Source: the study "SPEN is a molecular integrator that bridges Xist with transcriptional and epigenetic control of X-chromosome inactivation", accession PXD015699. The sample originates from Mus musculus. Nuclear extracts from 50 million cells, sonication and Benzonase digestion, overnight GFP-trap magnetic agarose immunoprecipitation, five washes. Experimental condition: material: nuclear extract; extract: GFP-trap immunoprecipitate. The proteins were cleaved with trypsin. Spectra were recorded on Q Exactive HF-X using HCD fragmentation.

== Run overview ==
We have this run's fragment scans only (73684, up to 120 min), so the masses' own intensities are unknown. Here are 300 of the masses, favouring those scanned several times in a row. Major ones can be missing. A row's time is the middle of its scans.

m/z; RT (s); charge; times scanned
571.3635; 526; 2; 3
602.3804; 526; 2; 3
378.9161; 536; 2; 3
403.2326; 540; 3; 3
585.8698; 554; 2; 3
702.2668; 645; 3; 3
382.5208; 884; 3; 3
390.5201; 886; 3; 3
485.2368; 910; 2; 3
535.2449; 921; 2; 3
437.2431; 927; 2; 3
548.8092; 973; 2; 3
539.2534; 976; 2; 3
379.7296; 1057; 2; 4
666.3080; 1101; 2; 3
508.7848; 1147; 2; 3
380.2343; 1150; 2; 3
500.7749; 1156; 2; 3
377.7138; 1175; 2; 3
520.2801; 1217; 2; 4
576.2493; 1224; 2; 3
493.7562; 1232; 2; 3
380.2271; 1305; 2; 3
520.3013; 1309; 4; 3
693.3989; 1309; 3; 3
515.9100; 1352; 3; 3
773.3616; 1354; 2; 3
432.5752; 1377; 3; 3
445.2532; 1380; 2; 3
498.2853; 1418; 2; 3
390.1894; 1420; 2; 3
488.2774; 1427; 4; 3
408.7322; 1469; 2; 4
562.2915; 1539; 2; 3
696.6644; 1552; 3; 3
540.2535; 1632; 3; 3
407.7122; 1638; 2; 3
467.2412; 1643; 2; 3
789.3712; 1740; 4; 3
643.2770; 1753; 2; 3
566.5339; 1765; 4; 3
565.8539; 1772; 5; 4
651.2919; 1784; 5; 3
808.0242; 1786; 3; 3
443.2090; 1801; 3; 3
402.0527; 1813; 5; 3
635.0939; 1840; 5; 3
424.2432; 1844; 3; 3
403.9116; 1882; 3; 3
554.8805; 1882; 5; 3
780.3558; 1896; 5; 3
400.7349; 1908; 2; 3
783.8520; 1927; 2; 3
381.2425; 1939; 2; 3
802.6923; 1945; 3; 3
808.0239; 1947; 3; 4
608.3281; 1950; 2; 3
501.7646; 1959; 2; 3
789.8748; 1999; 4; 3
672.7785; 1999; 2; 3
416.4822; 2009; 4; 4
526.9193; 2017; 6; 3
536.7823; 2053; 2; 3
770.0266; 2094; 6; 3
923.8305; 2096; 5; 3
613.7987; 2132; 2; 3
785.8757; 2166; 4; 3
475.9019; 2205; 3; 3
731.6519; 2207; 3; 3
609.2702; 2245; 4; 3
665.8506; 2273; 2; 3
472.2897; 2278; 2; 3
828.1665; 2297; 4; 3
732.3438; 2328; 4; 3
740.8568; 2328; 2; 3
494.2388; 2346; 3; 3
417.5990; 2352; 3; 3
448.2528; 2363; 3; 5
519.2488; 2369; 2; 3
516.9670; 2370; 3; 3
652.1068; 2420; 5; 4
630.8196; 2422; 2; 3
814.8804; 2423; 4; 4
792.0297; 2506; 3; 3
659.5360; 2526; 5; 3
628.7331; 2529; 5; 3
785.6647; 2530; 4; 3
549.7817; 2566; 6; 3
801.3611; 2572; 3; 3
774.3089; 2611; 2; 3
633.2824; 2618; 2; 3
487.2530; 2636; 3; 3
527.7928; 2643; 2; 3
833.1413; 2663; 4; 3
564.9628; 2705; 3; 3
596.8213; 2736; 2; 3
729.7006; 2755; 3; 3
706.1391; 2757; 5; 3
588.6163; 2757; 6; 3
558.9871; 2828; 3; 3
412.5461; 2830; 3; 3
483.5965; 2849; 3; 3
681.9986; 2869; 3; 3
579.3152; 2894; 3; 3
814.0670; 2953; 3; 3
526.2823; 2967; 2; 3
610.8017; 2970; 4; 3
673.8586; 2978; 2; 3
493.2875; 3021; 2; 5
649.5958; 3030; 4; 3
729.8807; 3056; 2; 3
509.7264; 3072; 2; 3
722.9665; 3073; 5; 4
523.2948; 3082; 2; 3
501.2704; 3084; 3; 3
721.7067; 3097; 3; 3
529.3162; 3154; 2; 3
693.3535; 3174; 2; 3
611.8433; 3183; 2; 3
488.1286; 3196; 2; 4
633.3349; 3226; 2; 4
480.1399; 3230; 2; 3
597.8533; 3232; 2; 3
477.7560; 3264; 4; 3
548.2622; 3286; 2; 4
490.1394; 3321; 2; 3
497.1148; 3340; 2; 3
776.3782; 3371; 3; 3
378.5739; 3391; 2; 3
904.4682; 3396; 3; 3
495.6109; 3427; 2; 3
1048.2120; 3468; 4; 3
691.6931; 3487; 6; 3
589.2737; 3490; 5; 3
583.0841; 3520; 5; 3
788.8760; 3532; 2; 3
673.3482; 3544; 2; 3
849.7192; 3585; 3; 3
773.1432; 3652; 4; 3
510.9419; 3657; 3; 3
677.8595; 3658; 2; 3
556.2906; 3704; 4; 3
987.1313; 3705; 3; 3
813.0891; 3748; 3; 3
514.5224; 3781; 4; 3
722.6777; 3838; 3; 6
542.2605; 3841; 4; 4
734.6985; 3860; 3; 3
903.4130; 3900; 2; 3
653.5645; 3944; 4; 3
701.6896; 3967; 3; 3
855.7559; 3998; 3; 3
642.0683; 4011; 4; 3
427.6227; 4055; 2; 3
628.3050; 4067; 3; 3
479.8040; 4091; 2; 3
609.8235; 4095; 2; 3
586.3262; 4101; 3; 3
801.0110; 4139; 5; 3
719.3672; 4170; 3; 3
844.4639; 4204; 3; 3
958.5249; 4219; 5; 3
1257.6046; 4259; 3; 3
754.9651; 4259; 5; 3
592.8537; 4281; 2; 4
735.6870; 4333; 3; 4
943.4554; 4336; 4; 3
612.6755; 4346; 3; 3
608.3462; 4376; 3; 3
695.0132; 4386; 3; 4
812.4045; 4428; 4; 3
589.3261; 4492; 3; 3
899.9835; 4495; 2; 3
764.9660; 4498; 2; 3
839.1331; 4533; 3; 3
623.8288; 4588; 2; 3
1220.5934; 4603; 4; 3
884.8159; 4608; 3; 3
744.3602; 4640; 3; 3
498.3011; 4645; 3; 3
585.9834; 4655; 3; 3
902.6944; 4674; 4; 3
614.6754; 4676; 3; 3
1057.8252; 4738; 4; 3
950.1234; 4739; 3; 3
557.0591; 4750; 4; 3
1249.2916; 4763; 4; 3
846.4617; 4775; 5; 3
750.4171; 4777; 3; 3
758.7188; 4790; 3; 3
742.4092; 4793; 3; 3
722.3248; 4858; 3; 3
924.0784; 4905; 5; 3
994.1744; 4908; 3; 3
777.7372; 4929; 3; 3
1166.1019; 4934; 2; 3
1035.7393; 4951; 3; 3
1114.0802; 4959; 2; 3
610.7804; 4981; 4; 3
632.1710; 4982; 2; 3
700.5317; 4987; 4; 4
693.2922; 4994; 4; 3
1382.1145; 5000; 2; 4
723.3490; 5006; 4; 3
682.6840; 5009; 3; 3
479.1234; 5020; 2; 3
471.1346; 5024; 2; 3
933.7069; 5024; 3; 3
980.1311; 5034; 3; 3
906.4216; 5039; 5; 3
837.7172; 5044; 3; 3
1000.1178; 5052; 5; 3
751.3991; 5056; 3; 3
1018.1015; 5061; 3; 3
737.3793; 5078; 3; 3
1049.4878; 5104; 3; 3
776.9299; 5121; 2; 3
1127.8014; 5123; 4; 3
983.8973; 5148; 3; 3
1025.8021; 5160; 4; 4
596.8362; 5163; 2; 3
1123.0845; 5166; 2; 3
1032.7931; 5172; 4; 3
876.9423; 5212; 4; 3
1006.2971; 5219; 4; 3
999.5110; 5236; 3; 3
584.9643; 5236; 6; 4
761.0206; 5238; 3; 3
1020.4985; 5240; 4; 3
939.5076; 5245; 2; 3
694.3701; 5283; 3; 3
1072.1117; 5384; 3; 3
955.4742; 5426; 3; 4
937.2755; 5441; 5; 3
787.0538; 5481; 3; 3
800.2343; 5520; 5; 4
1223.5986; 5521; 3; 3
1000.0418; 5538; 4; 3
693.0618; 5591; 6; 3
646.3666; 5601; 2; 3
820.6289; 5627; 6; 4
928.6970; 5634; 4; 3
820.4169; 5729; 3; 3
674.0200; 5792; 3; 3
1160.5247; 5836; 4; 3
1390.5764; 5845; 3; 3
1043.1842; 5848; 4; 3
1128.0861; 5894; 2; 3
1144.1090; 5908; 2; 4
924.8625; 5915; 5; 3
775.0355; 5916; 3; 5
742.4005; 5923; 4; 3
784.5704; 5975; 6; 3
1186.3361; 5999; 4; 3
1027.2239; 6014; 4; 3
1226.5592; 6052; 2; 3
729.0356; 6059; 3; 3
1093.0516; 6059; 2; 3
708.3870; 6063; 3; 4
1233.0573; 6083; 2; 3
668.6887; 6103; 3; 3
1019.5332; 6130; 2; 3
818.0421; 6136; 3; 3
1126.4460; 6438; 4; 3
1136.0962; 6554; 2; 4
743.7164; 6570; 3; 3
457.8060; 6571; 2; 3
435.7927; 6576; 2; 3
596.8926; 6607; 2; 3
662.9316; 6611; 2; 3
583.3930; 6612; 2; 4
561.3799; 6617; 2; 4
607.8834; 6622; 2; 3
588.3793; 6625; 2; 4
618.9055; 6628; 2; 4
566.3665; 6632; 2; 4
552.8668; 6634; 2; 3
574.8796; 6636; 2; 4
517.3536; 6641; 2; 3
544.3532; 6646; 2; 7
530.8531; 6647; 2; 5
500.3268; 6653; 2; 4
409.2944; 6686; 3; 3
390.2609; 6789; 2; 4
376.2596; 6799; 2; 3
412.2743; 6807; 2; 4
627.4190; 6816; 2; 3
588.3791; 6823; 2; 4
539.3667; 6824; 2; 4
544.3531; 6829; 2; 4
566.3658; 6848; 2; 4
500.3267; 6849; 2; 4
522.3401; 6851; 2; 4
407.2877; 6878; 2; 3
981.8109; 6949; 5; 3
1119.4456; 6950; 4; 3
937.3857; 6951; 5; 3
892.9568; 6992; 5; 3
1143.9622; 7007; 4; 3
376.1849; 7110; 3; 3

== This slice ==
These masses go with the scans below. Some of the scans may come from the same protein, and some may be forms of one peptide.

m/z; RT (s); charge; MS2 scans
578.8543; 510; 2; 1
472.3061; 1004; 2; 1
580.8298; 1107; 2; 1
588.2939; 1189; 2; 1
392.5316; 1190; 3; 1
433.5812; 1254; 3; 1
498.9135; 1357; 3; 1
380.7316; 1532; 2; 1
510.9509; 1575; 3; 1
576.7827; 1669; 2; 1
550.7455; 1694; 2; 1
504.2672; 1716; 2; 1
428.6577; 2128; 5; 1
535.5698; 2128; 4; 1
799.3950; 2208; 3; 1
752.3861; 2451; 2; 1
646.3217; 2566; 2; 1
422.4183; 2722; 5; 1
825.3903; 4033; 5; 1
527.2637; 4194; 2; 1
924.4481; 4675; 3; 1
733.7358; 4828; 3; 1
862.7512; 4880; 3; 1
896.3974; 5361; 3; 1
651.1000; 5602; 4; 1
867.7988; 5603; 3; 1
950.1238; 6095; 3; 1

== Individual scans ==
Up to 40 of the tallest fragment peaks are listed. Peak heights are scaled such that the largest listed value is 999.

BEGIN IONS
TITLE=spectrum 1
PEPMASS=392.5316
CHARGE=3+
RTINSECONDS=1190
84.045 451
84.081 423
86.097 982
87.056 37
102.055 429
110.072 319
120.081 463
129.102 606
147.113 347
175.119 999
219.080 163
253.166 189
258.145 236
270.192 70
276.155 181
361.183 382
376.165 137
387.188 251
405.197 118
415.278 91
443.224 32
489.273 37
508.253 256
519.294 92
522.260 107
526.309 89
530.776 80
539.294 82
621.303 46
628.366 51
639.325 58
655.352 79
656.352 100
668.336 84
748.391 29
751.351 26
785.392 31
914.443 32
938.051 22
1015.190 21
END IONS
What it could be:
1) KPAQGGEFGER 99%
Identified fragments:
175.12: y1
361.18: y3
508.25: y4
539.29: b6
668.34: b7
84.05: imm(E-18)
84.08: imm(K-17)
102.06: imm(E)
120.08: imm(F)

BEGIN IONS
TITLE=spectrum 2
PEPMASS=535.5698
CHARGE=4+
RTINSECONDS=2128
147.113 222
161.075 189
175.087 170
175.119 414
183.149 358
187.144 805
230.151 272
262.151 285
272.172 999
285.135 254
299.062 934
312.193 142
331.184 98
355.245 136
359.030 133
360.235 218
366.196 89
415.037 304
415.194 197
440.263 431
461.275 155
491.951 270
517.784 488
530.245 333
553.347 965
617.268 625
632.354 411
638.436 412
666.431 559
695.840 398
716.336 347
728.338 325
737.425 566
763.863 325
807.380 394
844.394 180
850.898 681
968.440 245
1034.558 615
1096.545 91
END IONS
What it could be:
1) VRVPTIPITKPHTMKPAPR 90%
Identified fragments:
175.12: y1
272.17: y2
440.26: y4
1034.56: y9
517.78: y9^2
632.35: y11^2
737.43: y13^2
491.95: y13^3
355.25: b3
553.35: b5
666.43: b6
638.44: a6
312.19: internal PTI

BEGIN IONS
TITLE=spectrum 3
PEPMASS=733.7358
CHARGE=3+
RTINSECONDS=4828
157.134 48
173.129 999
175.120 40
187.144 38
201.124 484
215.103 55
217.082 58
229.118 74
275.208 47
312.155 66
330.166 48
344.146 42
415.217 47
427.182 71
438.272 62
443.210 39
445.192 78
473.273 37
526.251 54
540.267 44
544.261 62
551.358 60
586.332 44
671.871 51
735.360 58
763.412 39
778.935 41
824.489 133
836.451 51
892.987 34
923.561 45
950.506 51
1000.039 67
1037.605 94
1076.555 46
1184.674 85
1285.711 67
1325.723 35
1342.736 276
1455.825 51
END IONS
What it could be:
1) TVVDIDTIGTFNVSSVLYKK 99%
Identified fragments:
275.21: y2
438.27: y3
551.36: y4
824.49: y7
923.56: y8
1037.61: y9
1184.67: y10
1285.71: y11
1342.74: y12
671.87: y12^2
1455.83: y13
778.94: y14^2
836.45: y15^2
892.99: y16^2
950.51: y17^2
1000.04: y18^2
201.12: b2
415.22: b4
1325.72: y12-17
173.13: a2
215.10: internal VD
217.08: internal DT
229.12: internal DI
312.16: internal IDT-18
330.17: internal IDT
344.15: internal DID
443.21: internal VDID
445.19: internal DIDT

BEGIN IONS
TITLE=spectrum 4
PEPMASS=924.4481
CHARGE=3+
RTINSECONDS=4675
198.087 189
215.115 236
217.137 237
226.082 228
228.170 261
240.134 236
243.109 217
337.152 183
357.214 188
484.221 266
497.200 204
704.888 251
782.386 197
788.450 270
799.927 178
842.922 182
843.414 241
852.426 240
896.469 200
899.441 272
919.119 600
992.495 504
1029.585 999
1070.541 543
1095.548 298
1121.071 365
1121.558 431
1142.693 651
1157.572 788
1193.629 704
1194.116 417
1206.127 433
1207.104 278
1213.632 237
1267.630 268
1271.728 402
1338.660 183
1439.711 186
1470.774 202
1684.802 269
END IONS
What it could be:
1) (-17.03)-QNSTTTGVSVIM(+15.99)NTALDKEGQIFCSK 90%
Identified fragments:
337.15: y3
484.22: y4
782.39: y7
1267.63: y11
1338.66: y12
1439.71: y13
226.08: b2
497.20: b5-18
198.09: a2

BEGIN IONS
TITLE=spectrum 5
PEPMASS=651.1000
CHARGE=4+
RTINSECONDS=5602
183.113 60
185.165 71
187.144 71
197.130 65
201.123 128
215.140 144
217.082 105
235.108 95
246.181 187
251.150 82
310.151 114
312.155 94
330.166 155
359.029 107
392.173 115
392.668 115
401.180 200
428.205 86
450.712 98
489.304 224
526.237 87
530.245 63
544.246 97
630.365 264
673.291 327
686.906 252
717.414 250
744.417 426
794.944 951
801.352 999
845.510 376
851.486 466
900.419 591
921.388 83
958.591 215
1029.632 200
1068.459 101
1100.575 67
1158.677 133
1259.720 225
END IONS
What it could be:
1) TAHSFEQVLTDITEAIKLDSGVVK 99%
Identified fragments:
246.18: y2
489.30: y5
717.41: y7
845.51: y8
958.59: y9
1029.63: y10
1158.68: y11
1259.72: y12
630.37: y12^2
686.91: y13^2
744.42: y14^2
794.94: y15^2
851.49: y16^2
310.15: b3
544.25: b5
673.29: b6
801.35: b7
401.18: b7^2
900.42: b8
450.71: b8^2
526.24: b5-18
392.17: b7-18^2
392.67: b7-17^2
187.14: internal LT-28
197.13: internal LT-18
215.14: internal LT
217.08: internal TD
235.11: internal SF
312.16: internal LTD-18
330.17: internal LTD

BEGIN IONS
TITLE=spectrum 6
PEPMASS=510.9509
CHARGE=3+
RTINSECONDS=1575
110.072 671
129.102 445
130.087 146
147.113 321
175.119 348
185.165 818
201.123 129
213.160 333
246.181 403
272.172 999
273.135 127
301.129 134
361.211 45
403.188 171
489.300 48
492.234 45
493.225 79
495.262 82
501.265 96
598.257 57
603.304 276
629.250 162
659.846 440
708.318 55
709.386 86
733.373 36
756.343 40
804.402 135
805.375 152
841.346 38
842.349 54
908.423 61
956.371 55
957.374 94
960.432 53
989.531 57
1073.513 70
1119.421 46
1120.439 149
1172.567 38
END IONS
What it could be:
1) LVISEGKAEDKDVK 99%
Identified fragments:
147.11: y1
246.18: y2
361.21: y3
489.30: y4
733.37: y6
804.40: y7
989.53: y9
495.26: y9^2
603.30: y11^2
659.85: y12^2
709.39: y13^2
213.16: b2
129.10: y1-18
130.09: y1-17
185.17: a2
201.12: internal IS

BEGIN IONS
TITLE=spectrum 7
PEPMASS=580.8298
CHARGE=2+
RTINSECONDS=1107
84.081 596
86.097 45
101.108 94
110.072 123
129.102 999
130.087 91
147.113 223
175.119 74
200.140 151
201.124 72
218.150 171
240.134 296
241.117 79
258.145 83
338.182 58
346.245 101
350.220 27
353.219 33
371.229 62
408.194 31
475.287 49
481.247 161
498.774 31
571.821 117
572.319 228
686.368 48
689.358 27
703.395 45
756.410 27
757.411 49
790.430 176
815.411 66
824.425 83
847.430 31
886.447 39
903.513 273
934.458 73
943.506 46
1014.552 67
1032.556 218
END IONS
What it could be:
1) KELSEVEKAK 99%
Identified fragments:
147.11: y1
218.15: y2
346.25: y3
475.29: y4
703.40: y6
790.43: y7
903.51: y8
1032.56: y9
258.15: b2
371.23: b3
686.37: b6
815.41: b7
943.51: b8
1014.55: b9
129.10: y1-18
130.09: y1-17
200.14: y2-18
201.12: y2-17
240.13: b2-18
241.12: b2-17
353.22: b3-18
498.77: b9-18^2
101.11: a1
571.82: precursor-18^2
572.32: precursor-17^2
84.08: imm(K-17)
86.10: imm(L/I)

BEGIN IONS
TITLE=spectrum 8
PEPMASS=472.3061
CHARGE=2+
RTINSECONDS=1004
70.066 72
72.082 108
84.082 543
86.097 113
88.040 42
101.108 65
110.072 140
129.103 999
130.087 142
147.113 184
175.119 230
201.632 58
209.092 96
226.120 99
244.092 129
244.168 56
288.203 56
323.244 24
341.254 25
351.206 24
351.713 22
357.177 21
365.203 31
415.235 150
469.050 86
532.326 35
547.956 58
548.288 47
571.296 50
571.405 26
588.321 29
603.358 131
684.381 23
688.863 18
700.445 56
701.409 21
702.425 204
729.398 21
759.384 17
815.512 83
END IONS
What it could be:
1) KLVAATGKR 99%
Identified fragments:
175.12: y1
532.33: y5
603.36: y6
702.43: y7
351.71: y7^2
815.51: y8
341.25: b3
323.24: b3-18
101.11: a1
72.08: imm(V)
84.08: imm(K-17)
86.10: imm(L/I)

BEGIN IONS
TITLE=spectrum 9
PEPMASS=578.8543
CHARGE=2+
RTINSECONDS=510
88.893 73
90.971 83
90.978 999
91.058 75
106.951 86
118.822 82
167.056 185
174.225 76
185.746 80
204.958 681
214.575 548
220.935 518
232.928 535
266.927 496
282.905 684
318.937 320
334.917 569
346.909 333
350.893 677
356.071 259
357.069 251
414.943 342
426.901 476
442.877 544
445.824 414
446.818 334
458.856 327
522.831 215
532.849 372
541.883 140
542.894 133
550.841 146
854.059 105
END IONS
What it could be: not identified

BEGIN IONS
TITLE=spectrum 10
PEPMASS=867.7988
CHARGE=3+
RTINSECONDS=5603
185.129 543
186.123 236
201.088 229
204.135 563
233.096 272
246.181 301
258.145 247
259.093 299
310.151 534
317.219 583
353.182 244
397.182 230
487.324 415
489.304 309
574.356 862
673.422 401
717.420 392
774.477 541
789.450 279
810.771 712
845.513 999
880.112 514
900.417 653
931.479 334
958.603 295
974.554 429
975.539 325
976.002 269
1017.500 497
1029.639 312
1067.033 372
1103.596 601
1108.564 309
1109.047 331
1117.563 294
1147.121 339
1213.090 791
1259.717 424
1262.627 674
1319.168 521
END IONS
The same neutral mass as scan 5, at another charge and at about the same time. Shared peaks include that scan's b8, y2, y5, y7, y8, y9, y10 and y12.
What it could be:
1) TAHSFEQVLTDITEAIKLDSGVVK 90%
Identified fragments:
246.18: y2
489.30: y5
717.42: y7
845.51: y8
958.60: y9
1029.64: y10
1259.72: y12
310.15: b3
397.18: b4
900.42: b8
Probable second peptide in the scan: GKNEDIDRVPFLNSYIDGVTMEEATVSGILGK [z=4] - b2 186.12, y2 204.14, y3 317.22, y5 487.32, y6 574.36, y7 673.42, y8 774.48, y10 974.55, y11 1103.60

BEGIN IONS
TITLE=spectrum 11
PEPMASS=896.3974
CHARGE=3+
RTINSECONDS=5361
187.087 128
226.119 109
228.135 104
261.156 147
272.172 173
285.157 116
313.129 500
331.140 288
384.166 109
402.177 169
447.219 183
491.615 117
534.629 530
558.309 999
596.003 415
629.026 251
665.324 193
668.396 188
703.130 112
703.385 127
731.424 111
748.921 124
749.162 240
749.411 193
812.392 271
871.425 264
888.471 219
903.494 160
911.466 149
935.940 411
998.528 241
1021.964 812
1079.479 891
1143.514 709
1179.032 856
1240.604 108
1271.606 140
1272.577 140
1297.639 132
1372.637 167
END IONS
What it could be:
1) GSWAQDGDESWMQREVWMSVFR 90%
Identified fragments:
871.43: y13^2
935.94: y14^2
1021.96: y16^2
1079.48: y17^2
1143.51: y18^2
1179.03: y19^2
331.14: b3
402.18: b4
313.13: b3-18
384.17: b4-18

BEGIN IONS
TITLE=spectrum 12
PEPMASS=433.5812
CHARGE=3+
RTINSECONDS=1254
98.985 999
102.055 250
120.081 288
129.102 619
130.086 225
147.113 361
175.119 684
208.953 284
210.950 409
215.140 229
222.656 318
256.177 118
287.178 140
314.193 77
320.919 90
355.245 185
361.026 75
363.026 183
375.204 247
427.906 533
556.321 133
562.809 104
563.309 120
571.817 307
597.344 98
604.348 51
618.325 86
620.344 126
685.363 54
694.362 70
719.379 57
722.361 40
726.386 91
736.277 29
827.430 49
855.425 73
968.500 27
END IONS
What it could be:
1) RVVNQEELRR 99%
Identified fragments:
175.12: y1
222.66: y3^2
287.18: y4^2
571.82: y9^2
256.18: b2
355.25: b3
597.34: b5
726.39: b6
855.43: b7
968.50: b8
562.81: b9^2
314.19: y2-17
556.32: y4-17
685.36: y5-17
563.31: y9-17^2
120.08: b2-17^2
827.43: a7
427.91: precursor-17^3
102.06: imm(E)

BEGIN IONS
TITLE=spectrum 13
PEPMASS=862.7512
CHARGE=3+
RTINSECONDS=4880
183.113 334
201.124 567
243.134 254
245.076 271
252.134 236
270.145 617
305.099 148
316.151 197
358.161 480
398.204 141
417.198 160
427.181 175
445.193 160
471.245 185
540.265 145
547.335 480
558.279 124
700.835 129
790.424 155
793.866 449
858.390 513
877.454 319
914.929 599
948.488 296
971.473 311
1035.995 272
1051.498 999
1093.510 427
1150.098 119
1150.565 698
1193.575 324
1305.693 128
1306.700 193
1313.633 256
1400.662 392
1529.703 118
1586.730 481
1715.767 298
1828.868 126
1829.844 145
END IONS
What it could be:
1) VTSLDELLEGESYVCASNEPFRK 99%
Identified fragments:
547.34: y4
790.42: y6
877.45: y7
948.49: y8
1051.50: y9
1150.57: y10
1313.63: y11
1400.66: y12
700.84: y12^2
1529.70: y13
1586.73: y14
793.87: y14^2
1715.77: y15
858.39: y15^2
1828.87: y16
914.93: y16^2
971.47: y17^2
1036.00: y18^2
1093.51: y19^2
1193.58: y21^2
201.12: b2
183.11: b2-18
270.15: b3-18
243.13: internal EL
245.08: internal DE
316.15: internal SLD
358.16: internal LDE
417.20: internal TSLD
445.19: internal SLDE
471.25: internal LDEL

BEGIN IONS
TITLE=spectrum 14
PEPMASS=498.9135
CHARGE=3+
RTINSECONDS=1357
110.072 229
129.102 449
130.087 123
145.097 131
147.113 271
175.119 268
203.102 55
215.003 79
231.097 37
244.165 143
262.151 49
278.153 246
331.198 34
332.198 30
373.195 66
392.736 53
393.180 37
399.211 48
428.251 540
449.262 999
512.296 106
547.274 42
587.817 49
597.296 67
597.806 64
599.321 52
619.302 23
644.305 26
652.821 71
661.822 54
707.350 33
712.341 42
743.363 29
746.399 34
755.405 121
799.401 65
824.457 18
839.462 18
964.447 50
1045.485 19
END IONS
What it could be:
1) ATETKEQWKDMK 99%
Identified fragments:
147.11: y1
278.15: y2
393.18: y3
707.35: y5
964.45: y7
597.30: y9^2
661.82: y10^2
712.34: y11^2
129.10: y1-18
130.09: y1-17
652.82: y10-18^2
145.10: a2

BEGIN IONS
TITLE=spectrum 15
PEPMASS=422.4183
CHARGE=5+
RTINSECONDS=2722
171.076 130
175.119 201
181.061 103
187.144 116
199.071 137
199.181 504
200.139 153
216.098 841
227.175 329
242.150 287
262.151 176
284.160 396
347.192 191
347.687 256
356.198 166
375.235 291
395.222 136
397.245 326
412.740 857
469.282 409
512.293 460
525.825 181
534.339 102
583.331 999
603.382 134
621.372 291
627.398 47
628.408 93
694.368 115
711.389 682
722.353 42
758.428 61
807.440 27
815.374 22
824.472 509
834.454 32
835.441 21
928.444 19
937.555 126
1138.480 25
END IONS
What it could be:
1) VGEHNGGRDLDSLHSFVLR 35%
2) anything else 65%
Identified fragments:
175.12: y1
534.34: y4
621.37: y5
758.43: y6
Probable second peptide in the scan: TNLLLQAHLSR [z=3] - b2 216.10, y2 262.15, y3 375.24, y4 512.29, y5 583.33, y6 711.39, y7 824.47, y8 937.56

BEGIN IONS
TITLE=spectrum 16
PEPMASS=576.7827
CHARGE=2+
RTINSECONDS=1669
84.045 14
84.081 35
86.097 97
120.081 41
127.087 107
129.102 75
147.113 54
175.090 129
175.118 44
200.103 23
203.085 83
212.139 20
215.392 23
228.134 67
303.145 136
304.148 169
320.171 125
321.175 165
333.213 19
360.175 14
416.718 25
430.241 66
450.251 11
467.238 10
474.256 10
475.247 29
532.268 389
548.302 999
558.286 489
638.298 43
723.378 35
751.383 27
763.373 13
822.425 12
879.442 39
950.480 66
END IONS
What it could be:
1) AMAGALSTSESK 98%
Identified fragments:
147.11: y1
638.30: y6
751.38: y7
822.43: y8
879.44: y9
950.48: y10
203.09: b2
129.10: y1-18
175.09: a2
200.10: internal AGA
84.05: imm(E-18)
84.08: imm(K-17)
86.10: imm(L/I)

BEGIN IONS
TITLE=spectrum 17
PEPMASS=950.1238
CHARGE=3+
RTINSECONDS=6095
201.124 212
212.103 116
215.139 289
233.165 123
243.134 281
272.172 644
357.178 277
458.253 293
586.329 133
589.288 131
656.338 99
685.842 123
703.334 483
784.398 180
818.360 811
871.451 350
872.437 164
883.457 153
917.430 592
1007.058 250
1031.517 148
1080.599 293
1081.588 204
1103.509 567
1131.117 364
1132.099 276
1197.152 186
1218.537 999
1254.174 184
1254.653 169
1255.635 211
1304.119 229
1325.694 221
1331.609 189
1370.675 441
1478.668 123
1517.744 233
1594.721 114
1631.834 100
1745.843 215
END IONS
What it could be:
1) LENMVQRPSTVDFIDWVDNMWPR 99%
Identified fragments:
272.17: y2
458.25: y3
589.29: y4
703.33: y5
818.36: y6
917.43: y7
1103.51: y8
1218.54: y9
1331.61: y10
1478.67: y11
243.13: b2
357.18: b3
871.45: b7
1255.64: b11
1370.68: b12
685.84: b12^2
1517.74: b13
1745.84: b15
215.14: a2
201.12: internal TV

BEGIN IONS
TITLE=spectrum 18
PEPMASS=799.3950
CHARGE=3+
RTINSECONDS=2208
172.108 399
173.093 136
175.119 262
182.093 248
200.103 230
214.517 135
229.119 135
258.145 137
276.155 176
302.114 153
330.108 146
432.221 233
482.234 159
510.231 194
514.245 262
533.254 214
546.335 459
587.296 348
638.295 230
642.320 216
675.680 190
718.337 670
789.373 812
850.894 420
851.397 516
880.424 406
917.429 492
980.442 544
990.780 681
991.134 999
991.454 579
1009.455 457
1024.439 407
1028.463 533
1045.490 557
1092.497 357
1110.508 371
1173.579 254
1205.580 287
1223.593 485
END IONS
What it could be:
1) LDGSHQELETLKQQAGQEQEK 99%
Identified fragments:
276.16: y2
533.25: y4
718.34: y6
789.37: y7
917.43: y8
1045.49: y9
1173.58: y10
587.30: y10^2
229.12: b2
510.23: b5
638.30: b6
880.42: b8
1009.46: b9
1110.51: b10
1223.59: b11
1028.46: y9-17
514.25: y9-18^2
991.45: b9-18
1092.50: b10-18
1205.58: b11-18
258.15: a3
482.23: a5
172.11: internal QA-28
200.10: internal QA

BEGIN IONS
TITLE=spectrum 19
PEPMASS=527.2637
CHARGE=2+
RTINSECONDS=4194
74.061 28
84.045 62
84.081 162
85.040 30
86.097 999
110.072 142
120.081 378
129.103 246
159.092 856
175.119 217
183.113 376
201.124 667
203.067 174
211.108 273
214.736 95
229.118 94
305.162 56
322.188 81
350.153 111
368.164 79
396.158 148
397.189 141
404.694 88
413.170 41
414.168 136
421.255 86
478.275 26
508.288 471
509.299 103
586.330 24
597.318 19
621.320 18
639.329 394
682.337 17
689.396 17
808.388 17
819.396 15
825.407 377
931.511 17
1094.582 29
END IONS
What it could be:
1) EVWMSVFR 99%
Identified fragments:
175.12: y1
322.19: y2
421.26: y3
508.29: y4
639.33: y5
825.41: y6
229.12: b2
305.16: y2-17
621.32: y5-18
808.39: y6-17
404.69: y6-17^2
211.11: b2-18
397.19: b3-18
201.12: a2
84.05: imm(E-18)
120.08: imm(F)
159.09: imm(W)

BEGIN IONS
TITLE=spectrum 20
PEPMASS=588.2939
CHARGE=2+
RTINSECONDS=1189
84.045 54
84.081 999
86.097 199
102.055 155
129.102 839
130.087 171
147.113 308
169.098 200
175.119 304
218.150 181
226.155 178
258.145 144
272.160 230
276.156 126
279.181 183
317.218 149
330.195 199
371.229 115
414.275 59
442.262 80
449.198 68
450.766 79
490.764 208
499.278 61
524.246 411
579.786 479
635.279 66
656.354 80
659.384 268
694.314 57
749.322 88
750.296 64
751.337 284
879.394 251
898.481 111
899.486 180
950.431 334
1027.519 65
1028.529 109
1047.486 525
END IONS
What it could be:
1) KPAQGGEFGER 99%
Identified fragments:
175.12: y1
694.31: y6
751.34: y7
879.39: y8
950.43: y9
1047.49: y10
524.25: y10^2
226.16: b2
279.18: b3-18
579.79: precursor-17^2
84.05: imm(E-18)
84.08: imm(K-17)
102.06: imm(E)

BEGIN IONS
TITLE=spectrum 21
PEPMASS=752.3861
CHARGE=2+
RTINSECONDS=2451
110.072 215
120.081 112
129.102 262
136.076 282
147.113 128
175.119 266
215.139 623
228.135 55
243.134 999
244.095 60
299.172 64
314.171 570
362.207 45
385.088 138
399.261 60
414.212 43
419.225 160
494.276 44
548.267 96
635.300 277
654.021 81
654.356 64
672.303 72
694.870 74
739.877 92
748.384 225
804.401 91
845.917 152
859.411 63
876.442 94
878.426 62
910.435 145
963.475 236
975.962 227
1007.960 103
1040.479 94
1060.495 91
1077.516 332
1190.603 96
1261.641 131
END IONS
What it could be:
1) LEALNSQLSEGSQK 99%
Identified fragments:
147.11: y1
362.21: y3
419.23: y4
548.27: y5
635.30: y6
748.38: y7
876.44: y8
963.48: y9
1077.52: y10
1190.60: y11
1261.64: y12
243.13: b2
314.17: b3
129.10: y1-18
859.41: y8-17
1060.50: y10-17
215.14: a2
228.14: internal LN
299.17: internal ALN

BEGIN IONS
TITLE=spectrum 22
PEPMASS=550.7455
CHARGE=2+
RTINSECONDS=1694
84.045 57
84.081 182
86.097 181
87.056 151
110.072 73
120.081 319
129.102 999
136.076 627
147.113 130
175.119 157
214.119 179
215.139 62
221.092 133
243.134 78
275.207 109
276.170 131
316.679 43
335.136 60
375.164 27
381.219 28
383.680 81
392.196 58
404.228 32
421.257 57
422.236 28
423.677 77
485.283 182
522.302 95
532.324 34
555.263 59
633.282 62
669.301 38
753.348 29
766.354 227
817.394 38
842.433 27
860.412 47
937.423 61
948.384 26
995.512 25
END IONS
What it could be:
1) YGNPNYGGMK 99%
Identified fragments:
147.11: y1
392.20: y4
555.26: y5
669.30: y6
766.35: y7
383.68: y7^2
937.42: y9
221.09: b2
335.14: b3
129.10: y1-18
375.16: y4-17
84.08: imm(K-17)
87.06: imm(N)
136.08: imm(Y)

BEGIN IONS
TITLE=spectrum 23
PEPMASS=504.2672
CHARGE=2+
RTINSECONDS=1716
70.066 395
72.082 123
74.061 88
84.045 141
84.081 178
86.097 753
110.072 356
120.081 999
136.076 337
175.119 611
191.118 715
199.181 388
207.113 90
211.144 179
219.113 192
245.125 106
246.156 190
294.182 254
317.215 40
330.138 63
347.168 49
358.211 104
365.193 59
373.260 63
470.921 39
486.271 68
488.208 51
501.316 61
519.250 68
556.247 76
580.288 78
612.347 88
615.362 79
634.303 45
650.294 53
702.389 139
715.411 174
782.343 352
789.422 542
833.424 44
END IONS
What it could be:
1) AFSSNQVVR 99%
Identified fragments:
175.12: y1
373.26: y3
501.32: y4
615.36: y5
702.39: y6
789.42: y7
219.11: b2
833.42: b8
191.12: a2
72.08: imm(V)
84.05: imm(Q-17)
120.08: imm(F)

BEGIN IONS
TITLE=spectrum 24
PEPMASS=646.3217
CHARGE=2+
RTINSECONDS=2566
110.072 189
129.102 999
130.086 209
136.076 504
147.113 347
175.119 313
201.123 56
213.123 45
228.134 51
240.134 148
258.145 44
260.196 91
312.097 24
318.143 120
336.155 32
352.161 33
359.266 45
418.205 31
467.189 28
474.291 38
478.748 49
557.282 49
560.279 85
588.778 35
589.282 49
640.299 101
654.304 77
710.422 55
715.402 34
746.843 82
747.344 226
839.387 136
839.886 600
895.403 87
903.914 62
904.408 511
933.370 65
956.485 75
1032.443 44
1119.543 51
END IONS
What it could be:
1) ATYMDHVDVIK 99%
Identified fragments:
147.11: y1
260.20: y2
359.27: y3
474.29: y4
710.42: y6
956.49: y8
478.75: y8^2
1119.54: y9
560.28: y9^2
336.16: b3
467.19: b4
933.37: b8
1032.44: b9
129.10: y1-18
130.09: y1-17
318.14: b3-18
352.16: internal DHV
110.07: imm(H)
136.08: imm(Y)

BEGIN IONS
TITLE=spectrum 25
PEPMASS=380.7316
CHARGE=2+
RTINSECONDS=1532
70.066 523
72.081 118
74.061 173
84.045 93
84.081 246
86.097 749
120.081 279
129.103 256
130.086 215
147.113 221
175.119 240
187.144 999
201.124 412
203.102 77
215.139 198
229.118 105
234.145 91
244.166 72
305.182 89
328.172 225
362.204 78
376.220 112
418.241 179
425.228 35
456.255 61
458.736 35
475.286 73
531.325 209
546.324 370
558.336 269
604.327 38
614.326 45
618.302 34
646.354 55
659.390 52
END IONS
What it could be:
1) TLAVASAK 98%
Identified fragments:
147.11: y1
305.18: y3
376.22: y4
475.29: y5
546.32: y6
215.14: b2
129.10: y1-18
130.09: y1-17
201.12: y2-17
74.06: a1
187.14: a2
72.08: imm(V)
84.08: imm(K-17)
86.10: imm(L/I)

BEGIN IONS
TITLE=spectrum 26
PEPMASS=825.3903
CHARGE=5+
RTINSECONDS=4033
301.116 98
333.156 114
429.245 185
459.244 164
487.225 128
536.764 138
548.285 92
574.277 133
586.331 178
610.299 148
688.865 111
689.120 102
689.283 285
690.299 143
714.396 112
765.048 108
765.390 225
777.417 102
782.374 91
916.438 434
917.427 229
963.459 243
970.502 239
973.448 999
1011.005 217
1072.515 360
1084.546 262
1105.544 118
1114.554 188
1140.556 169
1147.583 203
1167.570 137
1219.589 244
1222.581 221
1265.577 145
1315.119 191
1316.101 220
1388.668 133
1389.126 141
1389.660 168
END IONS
What it could be:
1) FQGEYGSDPEERPPNLKRPEDYEAVFVGNIDDHFR 60%
2) anything else 40%
Identified fragments:
459.24: y3
574.28: y4
916.44: y7
973.45: y8
487.23: y8^2
1072.52: y9
536.76: y9^2
1219.59: y10
610.30: y10^2
333.16: b3
689.28: b12-18^2

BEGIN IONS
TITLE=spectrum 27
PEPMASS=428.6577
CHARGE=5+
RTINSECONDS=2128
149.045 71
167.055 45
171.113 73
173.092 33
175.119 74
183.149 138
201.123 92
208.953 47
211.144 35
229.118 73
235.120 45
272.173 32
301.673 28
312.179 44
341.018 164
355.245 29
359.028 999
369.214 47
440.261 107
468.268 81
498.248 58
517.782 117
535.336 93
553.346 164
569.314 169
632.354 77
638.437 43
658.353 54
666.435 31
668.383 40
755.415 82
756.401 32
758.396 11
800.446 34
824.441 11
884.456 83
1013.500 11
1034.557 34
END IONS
The same neutral mass as scan 2, at another charge and at about the same time. Shared peaks include scan 2's b5, b6, y1, y2, y4, y9, y9^2 and y11^2.
What it could be:
1) VRVPTIPITKPHTMKPAPR 99%
Identified fragments:
175.12: y1
272.17: y2
440.26: y4
800.45: y7
1034.56: y9
517.78: y9^2
632.35: y11^2
355.25: b3
553.35: b5
666.44: b6
535.34: b5-18
638.44: a6
498.25: internal HTMK

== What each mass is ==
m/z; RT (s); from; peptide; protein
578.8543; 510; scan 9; unlabelled; -
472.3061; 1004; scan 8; KLVAATGKR; Decr2
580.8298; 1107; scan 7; KELSEVEKAK; Kdm2a
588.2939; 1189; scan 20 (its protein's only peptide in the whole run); KPAQGGEFGER; Hmga2 (rests on one peptide)
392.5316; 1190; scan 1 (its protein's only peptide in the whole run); KPAQGGEFGER; Hmga2 (rests on one peptide)
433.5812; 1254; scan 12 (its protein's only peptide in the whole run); RVVNQEELRR; Znf830 (rests on one peptide)
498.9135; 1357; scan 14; ATETKEQWKDMK; Zwint
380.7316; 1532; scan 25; TLAVASAK; Dclk2
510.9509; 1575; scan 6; LVISEGKAEDKDVK; Zwint
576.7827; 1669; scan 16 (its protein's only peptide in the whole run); AMAGALSTSESK; Wrap73 (rests on one peptide)
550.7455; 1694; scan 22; YGNPNYGGMK; Ncbp3
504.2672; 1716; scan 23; AFSSNQVVR; Ncbp3
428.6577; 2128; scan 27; VRVPTIPITKPHTMKPAPR; Kdm2a
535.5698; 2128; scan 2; VRVPTIPITKPHTMKPAPR; Kdm2a
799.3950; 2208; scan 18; LDGSHQELETLKQQAGQEQEK; Zwint
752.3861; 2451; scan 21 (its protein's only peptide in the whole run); LEALNSQLSEGSQK; Mnd1 (rests on one peptide)
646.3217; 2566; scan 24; ATYMDHVDVIK; Zwint
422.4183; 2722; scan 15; VGEHNGGRDLDSLHSFVLR (only a guess); Txndc5, if the peptide is right
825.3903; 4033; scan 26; FQGEYGSDPEERPPNLKRPEDYEAVFVGNIDDHFR (uncertain); Utp25, if the peptide is right
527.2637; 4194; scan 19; EVWMSVFR; Kdm2a
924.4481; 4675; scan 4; (-17.03)-QNSTTTGVSVIM(+15.99)NTALDKEGQIFCSK; Dclk2
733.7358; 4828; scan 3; TVVDIDTIGTFNVSSVLYKK; Decr2
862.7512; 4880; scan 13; VTSLDELLEGESYVCASNEPFRK; Dclk2
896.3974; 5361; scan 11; GSWAQDGDESWMQREVWMSVFR; Kdm2a
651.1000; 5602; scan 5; TAHSFEQVLTDITEAIKLDSGVVK; Dclk2
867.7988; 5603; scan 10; TAHSFEQVLTDITEAIKLDSGVVK; Dclk2
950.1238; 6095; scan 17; LENMVQRPSTVDFIDWVDNMWPR; a variant or close relative of Kdm2a

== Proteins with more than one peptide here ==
- Scans 2, 7, 11, 17, 19 and 27: 5 peptides of Lysine-specific demethylase 2A (Kdm2a, P59997) or of its close relatives.
- Scans 3 and 8: 2 peptides of Peroxisomal 2,4-dienoyl-CoA reductase [(3E)-enoyl-CoA-producing] (Decr2, Q9WV68). These scans cover residues 71-79 and 132-151 of its 292 residues.
- Scans 4, 5, 10, 13 and 25: 4 peptides of Serine/threonine-protein kinase DCLK2 (Dclk2, Q6PGN3). These scans cover residues 132-154, 176-183, 219-242 and 679-704 of its 756 residues.
- Scans 6, 14, 18 and 24: 4 peptides of Outer kinetochore KNL1 complex subunit ZWINT (Zwint, Q9CQU5). These scans cover residues 95-117, 190-210 and 228-241 of its 252 residues.
- Scans 22 and 23: 2 peptides of Nuclear cap-binding protein subunit 3 (Ncbp3, Q8BZR9). These scans cover residues 283-292 and 499-507 of its 615 residues.